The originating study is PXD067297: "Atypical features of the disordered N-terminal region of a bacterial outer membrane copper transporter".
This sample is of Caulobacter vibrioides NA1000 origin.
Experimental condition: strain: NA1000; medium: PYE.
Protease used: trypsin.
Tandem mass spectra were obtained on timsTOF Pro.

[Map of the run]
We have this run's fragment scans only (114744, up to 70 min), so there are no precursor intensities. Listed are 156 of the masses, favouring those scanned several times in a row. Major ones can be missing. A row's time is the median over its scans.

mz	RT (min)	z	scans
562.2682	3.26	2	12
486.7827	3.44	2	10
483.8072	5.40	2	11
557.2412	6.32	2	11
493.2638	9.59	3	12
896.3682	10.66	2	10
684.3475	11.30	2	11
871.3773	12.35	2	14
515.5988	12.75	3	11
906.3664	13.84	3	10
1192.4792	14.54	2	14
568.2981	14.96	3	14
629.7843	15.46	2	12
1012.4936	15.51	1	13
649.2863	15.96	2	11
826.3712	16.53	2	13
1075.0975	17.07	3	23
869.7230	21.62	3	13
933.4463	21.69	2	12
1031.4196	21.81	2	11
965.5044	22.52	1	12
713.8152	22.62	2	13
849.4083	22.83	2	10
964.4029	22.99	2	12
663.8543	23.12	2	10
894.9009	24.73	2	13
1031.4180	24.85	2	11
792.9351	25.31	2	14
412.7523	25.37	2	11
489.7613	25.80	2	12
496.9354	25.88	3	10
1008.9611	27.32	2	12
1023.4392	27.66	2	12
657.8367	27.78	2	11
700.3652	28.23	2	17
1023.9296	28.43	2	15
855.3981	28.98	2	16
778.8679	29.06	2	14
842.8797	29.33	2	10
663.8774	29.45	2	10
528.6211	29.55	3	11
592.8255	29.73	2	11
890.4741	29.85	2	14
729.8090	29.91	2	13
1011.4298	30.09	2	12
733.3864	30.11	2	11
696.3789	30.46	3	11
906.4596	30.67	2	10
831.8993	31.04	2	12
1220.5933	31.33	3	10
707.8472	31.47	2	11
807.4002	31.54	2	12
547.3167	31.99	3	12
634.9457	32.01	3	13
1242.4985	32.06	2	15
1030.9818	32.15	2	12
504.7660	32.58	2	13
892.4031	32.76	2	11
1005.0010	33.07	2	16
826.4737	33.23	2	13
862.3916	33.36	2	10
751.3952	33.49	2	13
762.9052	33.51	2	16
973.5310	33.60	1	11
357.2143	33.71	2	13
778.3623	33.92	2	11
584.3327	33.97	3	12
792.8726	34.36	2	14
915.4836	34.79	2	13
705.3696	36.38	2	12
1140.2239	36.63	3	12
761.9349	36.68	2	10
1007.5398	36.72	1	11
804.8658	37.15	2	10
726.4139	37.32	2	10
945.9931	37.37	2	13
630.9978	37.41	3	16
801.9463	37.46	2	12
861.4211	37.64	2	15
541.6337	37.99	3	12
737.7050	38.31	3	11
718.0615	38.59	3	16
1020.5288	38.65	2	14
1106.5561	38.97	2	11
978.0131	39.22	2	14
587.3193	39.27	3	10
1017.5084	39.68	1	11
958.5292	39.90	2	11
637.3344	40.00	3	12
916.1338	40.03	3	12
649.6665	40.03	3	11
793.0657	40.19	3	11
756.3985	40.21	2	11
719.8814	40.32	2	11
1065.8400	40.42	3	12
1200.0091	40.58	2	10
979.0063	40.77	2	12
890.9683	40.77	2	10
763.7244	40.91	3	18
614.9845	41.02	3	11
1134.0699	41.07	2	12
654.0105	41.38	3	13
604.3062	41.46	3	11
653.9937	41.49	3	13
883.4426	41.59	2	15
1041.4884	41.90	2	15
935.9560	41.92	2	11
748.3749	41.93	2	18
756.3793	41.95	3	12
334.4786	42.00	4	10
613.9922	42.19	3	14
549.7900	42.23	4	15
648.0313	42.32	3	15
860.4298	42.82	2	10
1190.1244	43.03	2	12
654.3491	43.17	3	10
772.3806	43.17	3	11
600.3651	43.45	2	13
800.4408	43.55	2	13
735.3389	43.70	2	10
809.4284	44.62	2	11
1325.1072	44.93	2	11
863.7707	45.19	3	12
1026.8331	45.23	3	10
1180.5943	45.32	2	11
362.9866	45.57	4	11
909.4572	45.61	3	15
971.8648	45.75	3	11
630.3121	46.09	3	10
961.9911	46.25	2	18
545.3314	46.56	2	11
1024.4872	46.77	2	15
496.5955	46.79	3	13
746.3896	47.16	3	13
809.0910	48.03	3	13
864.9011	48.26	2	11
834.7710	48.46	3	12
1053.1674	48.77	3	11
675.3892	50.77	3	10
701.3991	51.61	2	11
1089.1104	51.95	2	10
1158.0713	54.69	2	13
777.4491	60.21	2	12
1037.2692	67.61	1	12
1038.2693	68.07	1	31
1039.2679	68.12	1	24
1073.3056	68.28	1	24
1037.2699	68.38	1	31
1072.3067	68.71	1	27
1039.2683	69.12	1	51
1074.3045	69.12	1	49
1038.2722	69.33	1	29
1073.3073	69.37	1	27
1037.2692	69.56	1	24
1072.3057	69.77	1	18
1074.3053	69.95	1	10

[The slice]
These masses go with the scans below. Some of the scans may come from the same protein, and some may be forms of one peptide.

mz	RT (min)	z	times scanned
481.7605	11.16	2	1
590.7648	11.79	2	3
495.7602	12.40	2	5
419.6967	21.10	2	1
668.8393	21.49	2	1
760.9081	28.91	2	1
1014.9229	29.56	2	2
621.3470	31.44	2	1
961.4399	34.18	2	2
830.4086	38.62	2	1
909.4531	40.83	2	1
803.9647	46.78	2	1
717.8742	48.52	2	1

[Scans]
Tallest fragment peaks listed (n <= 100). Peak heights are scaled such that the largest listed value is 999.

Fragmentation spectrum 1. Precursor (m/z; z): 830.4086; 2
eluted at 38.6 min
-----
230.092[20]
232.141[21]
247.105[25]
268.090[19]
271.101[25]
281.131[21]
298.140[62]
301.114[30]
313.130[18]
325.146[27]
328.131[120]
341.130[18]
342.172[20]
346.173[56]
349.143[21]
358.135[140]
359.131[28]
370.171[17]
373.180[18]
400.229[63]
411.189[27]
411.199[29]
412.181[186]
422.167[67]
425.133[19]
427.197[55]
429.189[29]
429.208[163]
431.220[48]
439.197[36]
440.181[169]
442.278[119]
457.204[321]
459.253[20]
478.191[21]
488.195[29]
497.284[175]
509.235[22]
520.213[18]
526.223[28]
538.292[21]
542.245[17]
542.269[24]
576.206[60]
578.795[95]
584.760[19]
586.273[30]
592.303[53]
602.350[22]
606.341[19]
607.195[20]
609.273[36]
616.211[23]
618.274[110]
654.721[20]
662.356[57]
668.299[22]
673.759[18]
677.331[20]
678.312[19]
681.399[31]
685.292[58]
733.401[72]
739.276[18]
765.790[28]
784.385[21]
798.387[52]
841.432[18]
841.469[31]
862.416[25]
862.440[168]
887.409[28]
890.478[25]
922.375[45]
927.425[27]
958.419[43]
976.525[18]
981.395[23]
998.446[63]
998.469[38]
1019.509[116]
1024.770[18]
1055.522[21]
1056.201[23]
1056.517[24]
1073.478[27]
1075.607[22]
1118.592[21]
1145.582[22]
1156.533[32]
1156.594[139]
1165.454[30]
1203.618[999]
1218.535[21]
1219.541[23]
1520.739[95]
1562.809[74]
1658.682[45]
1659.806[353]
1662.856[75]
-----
Sequence: GGDQVPMLEAGYPAVR
Confidence: strong, 90%
Competing matches: none
Labelled peaks: [(442.278, "y4"), (662.356, "y6"), (733.401, "y7"), (862.440, "y8"), (1203.618, "y11"), (358.135, "b4"), (457.204, "b5"), (685.292, "b7"), (798.387, "b8"), (927.425, "b9"), (998.469, "b10"), (1218.535, "b12"), (439.197, "b5-H2O"), (440.181, "b5-NH3"), (429.208, "a5"), (1659.806, "p"), (301.114, "int GDQ"), (1219.541, "b12 13C")]

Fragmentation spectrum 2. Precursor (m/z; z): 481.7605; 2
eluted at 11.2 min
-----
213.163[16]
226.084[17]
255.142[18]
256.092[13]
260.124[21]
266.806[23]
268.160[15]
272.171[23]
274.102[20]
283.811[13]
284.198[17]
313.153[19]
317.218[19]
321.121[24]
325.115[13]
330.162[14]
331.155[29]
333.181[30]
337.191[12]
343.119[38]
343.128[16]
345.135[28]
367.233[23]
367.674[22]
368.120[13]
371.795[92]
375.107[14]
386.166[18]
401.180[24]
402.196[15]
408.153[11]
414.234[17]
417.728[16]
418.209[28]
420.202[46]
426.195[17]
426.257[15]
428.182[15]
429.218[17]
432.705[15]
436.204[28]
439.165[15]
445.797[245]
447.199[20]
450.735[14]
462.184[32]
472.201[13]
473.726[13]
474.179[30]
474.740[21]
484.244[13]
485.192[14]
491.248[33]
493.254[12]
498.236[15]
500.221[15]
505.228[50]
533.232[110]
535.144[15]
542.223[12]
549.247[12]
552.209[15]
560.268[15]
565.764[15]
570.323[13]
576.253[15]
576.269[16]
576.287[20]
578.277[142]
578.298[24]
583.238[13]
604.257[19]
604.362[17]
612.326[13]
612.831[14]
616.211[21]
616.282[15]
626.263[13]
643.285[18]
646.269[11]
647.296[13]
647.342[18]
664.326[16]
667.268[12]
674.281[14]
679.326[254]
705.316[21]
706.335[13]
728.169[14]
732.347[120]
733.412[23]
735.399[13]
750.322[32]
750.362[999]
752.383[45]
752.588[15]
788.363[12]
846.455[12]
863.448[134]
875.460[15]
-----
Sequence: VIATSASDAK
Confidence: very strong, 99%
Competing matches: none
Labelled peaks: [(333.181, "y3"), (420.202, "y4"), (491.248, "y5"), (578.277, "y6"), (679.326, "y7"), (750.362, "y8"), (863.448, "y9"), (213.163, "b2"), (284.198, "b3"), (402.196, "y4-H2O"), (560.268, "y6-H2O"), (331.155, "y7-H2O²⁺"), (732.347, "y8-H2O"), (367.233, "b4-H2O"), (612.326, "b7-H2O"), (256.092, "int ASD-H2O"), (260.124, "int ATS"), (274.102, "int ASD")]

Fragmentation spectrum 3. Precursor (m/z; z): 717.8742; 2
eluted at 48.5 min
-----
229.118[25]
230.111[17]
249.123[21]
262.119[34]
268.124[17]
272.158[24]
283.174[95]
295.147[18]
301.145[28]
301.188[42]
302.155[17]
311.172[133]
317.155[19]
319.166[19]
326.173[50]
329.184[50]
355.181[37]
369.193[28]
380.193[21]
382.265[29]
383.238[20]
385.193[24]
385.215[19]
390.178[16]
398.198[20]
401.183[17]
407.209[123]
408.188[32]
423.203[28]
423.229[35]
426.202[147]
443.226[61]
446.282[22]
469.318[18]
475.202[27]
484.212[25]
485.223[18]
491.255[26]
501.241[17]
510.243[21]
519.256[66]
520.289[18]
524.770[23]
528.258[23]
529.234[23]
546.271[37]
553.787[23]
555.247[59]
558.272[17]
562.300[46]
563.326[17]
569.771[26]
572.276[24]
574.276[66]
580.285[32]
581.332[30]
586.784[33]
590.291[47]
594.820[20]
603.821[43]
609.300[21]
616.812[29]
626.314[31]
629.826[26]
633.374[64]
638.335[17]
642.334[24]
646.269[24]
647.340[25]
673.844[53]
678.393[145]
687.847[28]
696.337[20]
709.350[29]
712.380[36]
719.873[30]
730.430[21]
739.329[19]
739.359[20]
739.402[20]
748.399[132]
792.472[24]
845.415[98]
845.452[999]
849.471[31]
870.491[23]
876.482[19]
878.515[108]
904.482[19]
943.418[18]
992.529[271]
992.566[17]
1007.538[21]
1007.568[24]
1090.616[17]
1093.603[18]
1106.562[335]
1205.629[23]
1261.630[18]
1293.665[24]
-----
Sequence: AASVNFPDLLMTR
Confidence: very strong, 99%
Competing matches: none
Labelled peaks: [(407.209, "y3"), (520.289, "y4"), (633.374, "y5"), (748.399, "y6"), (845.452, "y7"), (423.229, "y7²⁺"), (992.529, "y8"), (1106.562, "y9"), (553.787, "y9²⁺"), (1205.629, "y10"), (230.111, "b3"), (329.184, "b4"), (443.226, "b5"), (590.291, "b6"), (390.178, "y3-NH3"), (673.844, "y12-NH3²⁺"), (311.172, "b4-H2O"), (426.202, "b5-NH3"), (572.276, "b6-H2O"), (301.188, "a4"), (562.300, "a6"), (709.350, "p-NH3²⁺"), (229.118, "int DL"), (262.119, "int NF")]

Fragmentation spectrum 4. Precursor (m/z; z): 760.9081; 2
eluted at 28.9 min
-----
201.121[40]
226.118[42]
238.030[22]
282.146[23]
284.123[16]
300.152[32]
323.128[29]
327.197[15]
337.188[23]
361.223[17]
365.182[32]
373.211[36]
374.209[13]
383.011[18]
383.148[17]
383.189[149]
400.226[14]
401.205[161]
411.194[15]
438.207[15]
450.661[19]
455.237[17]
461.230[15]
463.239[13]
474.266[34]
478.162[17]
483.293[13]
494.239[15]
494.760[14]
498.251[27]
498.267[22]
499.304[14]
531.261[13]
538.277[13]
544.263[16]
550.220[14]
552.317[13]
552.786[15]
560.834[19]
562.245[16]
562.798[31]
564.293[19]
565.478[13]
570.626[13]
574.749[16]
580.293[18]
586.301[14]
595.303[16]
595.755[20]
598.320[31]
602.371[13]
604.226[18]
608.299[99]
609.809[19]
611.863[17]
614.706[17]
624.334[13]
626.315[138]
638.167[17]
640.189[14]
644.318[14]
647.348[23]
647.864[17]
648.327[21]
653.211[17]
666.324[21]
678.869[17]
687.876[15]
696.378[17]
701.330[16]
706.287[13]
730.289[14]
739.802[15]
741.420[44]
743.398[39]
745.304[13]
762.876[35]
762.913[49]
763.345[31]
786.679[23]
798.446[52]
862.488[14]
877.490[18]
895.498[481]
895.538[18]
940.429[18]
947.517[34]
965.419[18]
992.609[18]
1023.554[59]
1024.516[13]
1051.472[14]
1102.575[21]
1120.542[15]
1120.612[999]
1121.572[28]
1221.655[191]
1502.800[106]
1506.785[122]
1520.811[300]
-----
Sequence: EVATPQPGPGEALVR
Confidence: very strong, 99%
Competing matches: none
Labelled peaks: [(741.420, "y7"), (798.446, "y8"), (895.498, "y9"), (1023.554, "y10"), (1120.612, "y11"), (1221.655, "y12"), (696.378, "y14²⁺"), (300.152, "b3"), (401.205, "b4"), (498.251, "b5"), (626.315, "b6"), (877.490, "y9-H2O"), (687.876, "y14-NH3²⁺"), (282.146, "b3-H2O"), (383.189, "b4-H2O"), (608.299, "b6-H2O"), (201.121, "a2"), (598.320, "a6"), (1520.811, "p"), (226.118, "int PQ"), (284.123, "int PGE")]

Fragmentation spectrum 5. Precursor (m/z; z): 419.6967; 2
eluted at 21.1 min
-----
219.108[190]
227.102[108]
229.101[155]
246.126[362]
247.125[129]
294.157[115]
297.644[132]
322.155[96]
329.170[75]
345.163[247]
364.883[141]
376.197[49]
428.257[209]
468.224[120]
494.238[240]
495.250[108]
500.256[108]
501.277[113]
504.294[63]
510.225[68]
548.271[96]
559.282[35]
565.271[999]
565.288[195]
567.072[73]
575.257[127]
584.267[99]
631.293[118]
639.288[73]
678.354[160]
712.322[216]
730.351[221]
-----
Sequence: C[+57.0215]IAFDGR
Confidence: strong, 90%
Competing matches: none
Labelled peaks: [(494.238, "y4"), (565.271, "y5"), (678.354, "y6"), (345.163, "b3"), (246.126, "a2")]

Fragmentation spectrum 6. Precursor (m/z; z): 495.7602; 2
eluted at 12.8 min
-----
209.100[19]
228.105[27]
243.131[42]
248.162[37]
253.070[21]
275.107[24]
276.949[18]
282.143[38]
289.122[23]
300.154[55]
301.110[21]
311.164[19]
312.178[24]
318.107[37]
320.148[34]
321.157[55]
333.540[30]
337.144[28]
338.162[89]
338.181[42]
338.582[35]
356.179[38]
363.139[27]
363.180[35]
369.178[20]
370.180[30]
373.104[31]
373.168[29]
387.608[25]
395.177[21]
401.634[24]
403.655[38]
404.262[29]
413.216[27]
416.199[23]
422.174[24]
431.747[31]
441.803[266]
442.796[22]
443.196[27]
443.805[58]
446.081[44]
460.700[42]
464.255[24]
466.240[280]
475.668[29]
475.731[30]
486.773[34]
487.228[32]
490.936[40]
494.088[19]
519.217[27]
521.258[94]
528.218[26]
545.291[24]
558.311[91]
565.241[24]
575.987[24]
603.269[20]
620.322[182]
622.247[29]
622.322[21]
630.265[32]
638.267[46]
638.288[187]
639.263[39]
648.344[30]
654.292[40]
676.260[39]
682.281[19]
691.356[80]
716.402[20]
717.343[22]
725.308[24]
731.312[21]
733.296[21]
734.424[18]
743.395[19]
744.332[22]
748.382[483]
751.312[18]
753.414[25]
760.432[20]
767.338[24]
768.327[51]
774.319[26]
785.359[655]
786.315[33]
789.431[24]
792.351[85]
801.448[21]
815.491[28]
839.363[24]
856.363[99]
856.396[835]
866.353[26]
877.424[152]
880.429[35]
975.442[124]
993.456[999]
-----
Sequence: IEGAVSADTK
Confidence: very strong, 99%
Competing matches: none
Labelled peaks: [(248.162, "y2"), (521.258, "y5"), (620.322, "y6"), (691.356, "y7"), (748.382, "y8"), (877.424, "y9"), (243.131, "b2"), (300.154, "b3"), (282.143, "b3-H2O")]

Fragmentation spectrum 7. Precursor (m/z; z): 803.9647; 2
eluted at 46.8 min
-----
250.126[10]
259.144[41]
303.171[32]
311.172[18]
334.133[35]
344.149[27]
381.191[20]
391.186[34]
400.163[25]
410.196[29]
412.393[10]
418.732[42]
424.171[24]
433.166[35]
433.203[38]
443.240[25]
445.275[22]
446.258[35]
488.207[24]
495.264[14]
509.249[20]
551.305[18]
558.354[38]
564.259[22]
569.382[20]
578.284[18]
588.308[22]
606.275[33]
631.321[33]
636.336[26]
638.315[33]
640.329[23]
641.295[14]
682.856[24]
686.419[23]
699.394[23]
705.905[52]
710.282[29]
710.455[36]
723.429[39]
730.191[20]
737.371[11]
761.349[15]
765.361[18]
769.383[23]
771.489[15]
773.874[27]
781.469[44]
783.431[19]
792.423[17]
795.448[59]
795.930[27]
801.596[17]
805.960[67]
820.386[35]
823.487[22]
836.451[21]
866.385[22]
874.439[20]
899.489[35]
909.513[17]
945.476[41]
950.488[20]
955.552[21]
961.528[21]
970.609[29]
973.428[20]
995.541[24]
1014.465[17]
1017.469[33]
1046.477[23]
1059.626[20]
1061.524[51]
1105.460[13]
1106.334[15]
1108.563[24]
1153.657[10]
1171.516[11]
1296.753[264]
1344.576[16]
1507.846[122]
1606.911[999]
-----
Sequence: VPNPTEVVNVLGIQK
Confidence: very strong, 99%
Competing matches: none
Labelled peaks: [(445.275, "y4"), (558.354, "y5"), (1296.753, "y12"), (705.905, "y13²⁺"), (1507.846, "y14"), (311.172, "b3"), (638.315, "b6"), (737.371, "b7"), (836.451, "b8"), (950.488, "b9"), (795.448, "p-NH3²⁺"), (1606.911, "p")]

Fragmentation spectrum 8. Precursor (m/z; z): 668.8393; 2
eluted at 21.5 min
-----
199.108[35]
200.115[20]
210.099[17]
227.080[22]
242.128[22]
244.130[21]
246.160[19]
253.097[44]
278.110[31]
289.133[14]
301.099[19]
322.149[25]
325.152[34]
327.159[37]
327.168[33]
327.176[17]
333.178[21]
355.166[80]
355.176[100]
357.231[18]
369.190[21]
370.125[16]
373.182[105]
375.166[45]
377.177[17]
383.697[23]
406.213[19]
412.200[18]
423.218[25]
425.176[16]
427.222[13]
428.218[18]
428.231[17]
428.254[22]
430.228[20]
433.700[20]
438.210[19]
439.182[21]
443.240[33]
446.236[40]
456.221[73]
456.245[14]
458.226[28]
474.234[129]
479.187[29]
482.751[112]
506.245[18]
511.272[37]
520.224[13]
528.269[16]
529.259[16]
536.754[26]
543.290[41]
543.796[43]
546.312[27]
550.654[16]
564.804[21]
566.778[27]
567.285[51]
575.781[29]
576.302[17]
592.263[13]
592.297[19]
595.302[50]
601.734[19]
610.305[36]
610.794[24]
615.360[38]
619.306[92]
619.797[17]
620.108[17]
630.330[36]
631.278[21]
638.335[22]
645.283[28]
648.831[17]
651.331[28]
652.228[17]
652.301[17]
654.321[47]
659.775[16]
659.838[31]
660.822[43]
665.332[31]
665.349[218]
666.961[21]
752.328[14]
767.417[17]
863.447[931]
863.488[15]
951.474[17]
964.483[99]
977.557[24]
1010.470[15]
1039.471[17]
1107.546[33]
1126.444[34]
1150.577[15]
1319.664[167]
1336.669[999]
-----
Sequence: VSWTPTPGAAGHR
Confidence: very strong, 99%
Competing matches: none
Labelled peaks: [(511.272, "y5"), (665.349, "y7"), (333.178, "y7²⁺"), (383.697, "y8²⁺"), (863.447, "y9"), (964.483, "y10"), (482.751, "y10²⁺"), (1150.577, "y11"), (575.781, "y11²⁺"), (619.306, "y12²⁺"), (373.182, "b3"), (474.234, "b4"), (423.218, "y4-NH3"), (566.778, "y11-H2O²⁺"), (567.285, "y11-NH3²⁺"), (610.305, "y12-H2O²⁺"), (610.794, "y12-NH3²⁺"), (355.176, "b3-H2O"), (456.221, "b4-H2O"), (654.321, "b6-H2O"), (446.236, "a4"), (659.838, "p-H2O²⁺"), (1336.669, "p"), (199.108, "int TP"), (327.168, "int TPGA"), (375.166, "int SWT")]

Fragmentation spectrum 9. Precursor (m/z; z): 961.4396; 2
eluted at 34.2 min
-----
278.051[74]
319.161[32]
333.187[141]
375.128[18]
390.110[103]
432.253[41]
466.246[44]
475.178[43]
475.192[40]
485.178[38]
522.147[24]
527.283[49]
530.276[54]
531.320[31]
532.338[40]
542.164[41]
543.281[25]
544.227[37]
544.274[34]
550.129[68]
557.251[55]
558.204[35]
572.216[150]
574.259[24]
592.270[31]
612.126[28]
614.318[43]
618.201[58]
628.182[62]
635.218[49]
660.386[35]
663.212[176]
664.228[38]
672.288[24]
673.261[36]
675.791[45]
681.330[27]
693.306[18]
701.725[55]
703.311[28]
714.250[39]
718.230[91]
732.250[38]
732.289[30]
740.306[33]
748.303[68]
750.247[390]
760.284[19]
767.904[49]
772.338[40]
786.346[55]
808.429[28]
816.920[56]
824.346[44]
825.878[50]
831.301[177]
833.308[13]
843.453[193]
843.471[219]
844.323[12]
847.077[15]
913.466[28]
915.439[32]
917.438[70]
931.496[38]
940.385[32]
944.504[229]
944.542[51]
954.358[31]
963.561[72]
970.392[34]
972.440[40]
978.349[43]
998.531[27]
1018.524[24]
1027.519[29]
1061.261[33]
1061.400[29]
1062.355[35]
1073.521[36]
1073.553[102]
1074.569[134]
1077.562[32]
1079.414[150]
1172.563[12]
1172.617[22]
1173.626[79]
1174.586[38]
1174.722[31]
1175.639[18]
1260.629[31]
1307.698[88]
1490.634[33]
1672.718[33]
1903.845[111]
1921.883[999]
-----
Sequence: DC[+57.0215]GGC[+57.0215]LSVETPSQVVTGR
Confidence: very strong, 99%
Competing matches: none
Labelled peaks: [(333.187, "y3"), (432.253, "y4"), (531.320, "y5"), (843.471, "y8"), (944.504, "y9"), (1073.553, "y10"), (1172.617, "y11"), (390.110, "b4"), (550.129, "b5"), (663.212, "b6"), (750.247, "b7"), (978.349, "b9"), (1079.414, "b10"), (1490.634, "b14"), (732.250, "b7-H2O"), (831.301, "b8-H2O"), (1061.400, "b10-H2O"), (1672.718, "b16-H2O"), (635.218, "a6")]

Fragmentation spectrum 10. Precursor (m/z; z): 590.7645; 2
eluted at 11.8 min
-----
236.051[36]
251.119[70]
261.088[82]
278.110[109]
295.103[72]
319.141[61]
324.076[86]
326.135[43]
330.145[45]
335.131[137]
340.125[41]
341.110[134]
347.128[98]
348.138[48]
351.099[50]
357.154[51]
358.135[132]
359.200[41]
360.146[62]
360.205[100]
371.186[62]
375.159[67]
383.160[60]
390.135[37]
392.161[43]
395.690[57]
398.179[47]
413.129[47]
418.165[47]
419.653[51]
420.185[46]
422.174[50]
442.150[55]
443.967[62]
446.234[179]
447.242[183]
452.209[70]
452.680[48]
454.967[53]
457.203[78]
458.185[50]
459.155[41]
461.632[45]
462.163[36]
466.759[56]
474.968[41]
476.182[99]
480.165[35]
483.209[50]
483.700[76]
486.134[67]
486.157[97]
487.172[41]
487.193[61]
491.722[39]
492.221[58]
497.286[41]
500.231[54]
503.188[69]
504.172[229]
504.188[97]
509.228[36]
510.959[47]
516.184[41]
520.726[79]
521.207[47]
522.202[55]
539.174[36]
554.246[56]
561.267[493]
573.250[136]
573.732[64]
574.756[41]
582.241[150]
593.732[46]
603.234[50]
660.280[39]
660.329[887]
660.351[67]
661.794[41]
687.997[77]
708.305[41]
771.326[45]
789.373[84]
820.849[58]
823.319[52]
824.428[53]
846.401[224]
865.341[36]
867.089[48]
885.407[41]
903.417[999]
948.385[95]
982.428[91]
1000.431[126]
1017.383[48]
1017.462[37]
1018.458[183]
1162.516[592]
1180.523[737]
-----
Sequence: YNGGEVDSPSR
Confidence: very strong, 99%
Competing matches: none
Labelled peaks: [(359.200, "y3"), (446.234, "y4"), (561.267, "y5"), (660.329, "y6"), (789.373, "y7"), (846.401, "y8"), (903.417, "y9"), (452.209, "y9²⁺"), (1017.462, "y10"), (509.228, "y10²⁺"), (278.110, "b2"), (335.131, "b3"), (392.161, "b4"), (521.207, "b5"), (885.407, "y9-H2O"), (1000.431, "y10-NH3"), (500.231, "y10-H2O²⁺"), (261.088, "b2-NH3"), (503.188, "b5-H2O"), (504.172, "b5-NH3"), (603.234, "b6-NH3"), (582.241, "p-NH3²⁺"), (1180.523, "p"), (358.135, "int NGGE")]

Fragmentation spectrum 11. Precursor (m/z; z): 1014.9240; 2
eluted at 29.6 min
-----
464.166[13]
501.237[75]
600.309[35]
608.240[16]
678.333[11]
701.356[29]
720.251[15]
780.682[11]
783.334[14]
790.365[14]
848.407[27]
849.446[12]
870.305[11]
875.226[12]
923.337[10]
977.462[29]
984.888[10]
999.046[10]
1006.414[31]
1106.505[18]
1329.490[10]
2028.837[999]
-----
Sequence: unknown

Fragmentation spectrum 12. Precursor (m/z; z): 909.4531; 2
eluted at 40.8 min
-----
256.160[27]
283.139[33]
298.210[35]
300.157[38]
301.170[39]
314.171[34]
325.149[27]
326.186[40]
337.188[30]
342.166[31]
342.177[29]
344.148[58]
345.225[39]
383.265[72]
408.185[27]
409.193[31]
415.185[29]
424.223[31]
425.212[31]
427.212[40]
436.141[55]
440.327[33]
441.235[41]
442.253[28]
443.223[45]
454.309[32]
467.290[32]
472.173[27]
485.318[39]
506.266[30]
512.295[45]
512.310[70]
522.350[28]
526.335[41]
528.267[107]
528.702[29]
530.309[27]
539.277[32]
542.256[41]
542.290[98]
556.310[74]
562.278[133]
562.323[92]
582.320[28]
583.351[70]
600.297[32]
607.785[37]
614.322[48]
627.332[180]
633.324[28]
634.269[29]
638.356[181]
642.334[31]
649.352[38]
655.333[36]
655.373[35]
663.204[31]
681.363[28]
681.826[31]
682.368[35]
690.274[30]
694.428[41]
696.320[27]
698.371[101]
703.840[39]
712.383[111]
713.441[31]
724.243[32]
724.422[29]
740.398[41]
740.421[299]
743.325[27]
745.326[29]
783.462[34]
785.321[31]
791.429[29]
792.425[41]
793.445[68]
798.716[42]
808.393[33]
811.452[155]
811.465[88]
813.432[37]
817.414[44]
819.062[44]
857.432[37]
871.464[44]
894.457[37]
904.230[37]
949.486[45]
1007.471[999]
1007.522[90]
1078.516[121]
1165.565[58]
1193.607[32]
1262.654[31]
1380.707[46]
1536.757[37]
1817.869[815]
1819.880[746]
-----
Sequence: ALVVEDLAPNYAGC[+57.0215]AVR
Confidence: strong, 90%
Competing matches: none
Labelled peaks: [(345.225, "y3"), (562.278, "y5"), (633.324, "y6"), (1007.471, "y9"), (1078.516, "y10"), (817.414, "y15²⁺"), (383.265, "b4"), (512.310, "b5"), (627.332, "b6"), (740.421, "b7"), (811.452, "b8"), (808.393, "y15-H2O²⁺"), (793.445, "b8-H2O"), (783.462, "a8"), (283.139, "int APN"), (300.157, "int DLA"), (344.148, "int VED")]

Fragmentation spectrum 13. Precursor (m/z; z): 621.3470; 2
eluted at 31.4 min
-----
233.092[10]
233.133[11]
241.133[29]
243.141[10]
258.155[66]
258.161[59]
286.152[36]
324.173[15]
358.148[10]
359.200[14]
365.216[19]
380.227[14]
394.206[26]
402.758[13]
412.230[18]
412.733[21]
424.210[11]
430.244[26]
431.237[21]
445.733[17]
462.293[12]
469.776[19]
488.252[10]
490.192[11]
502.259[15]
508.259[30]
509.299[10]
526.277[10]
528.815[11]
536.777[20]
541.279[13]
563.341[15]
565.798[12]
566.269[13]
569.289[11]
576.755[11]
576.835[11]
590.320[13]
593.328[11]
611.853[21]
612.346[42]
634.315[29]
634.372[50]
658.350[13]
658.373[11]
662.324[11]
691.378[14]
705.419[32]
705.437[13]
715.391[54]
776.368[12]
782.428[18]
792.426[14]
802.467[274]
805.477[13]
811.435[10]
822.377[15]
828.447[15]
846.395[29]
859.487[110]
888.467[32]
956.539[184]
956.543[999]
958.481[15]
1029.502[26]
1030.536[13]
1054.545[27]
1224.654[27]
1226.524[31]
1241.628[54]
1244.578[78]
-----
Sequence: WVPGPAATTTLK
Confidence: very strong, 99%
Competing matches: none
Labelled peaks: [(462.293, "y4"), (563.341, "y5"), (634.372, "y6"), (705.419, "y7"), (802.467, "y8"), (859.487, "y9"), (430.244, "y9²⁺"), (956.543, "y10"), (286.152, "b2"), (469.776, "y10-H2O²⁺"), (590.320, "b6-H2O"), (258.161, "a2"), (612.346, "p-H2O²⁺"), (394.206, "int PGPAA")]

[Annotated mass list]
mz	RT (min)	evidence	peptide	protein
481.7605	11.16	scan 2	VIATSASDAK	Quinone oxidoreductase (A0A0H3C6C3)
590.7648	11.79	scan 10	YNGGEVDSPSR	M28 Zn-Peptidase (A0A0H3C4Z2)
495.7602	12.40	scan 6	IEGAVSADTK	M28 Zn-Peptidase (A0A0H3C4Z2)
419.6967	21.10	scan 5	C[+57.0215]IAFDGR	Quinone oxidoreductase (A0A0H3C6C3)
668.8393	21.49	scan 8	VSWTPTPGAAGHR	M28 Zn-Peptidase (A0A0H3C4Z2)
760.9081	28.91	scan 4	EVATPQPGPGEALVR	Quinone oxidoreductase (A0A0H3C6C3)
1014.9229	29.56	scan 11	not assigned	-
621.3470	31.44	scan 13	WVPGPAATTTLK	M28 Zn-Peptidase (A0A0H3C4Z2)
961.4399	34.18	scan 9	DC[+57.0215]GGC[+57.0215]LSVETPSQVVTGR	M28 Zn-Peptidase (A0A0H3C4Z2)
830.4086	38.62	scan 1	GGDQVPMLEAGYPAVR	M28 Zn-Peptidase (A0A0H3C4Z2)
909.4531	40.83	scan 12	ALVVEDLAPNYAGC[+57.0215]AVR	Quinone oxidoreductase (A0A0H3C6C3)
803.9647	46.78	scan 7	VPNPTEVVNVLGIQK	M28 Zn-Peptidase (A0A0H3C4Z2)
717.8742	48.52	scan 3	AASVNFPDLLMTR	Quinone oxidoreductase (A0A0H3C6C3)

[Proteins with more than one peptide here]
- Scans 1, 6, 7, 8, 9, 10 and 13: 7 peptides of M28 Zn-Peptidase (CCNA_00933, A0A0H3C4Z2). These scans cover residues 93-110, 112-126, 258-268, 299-314, 375-397 and 413-424 of its 468 residues.
- Scans 2, 3, 4, 5 and 12: 5 peptides of Quinone oxidoreductase (CCNA_00809, A0A0H3C6C3). These scans cover residues 9-40, 43-55, 174-183 and 234-240 of its 331 residues.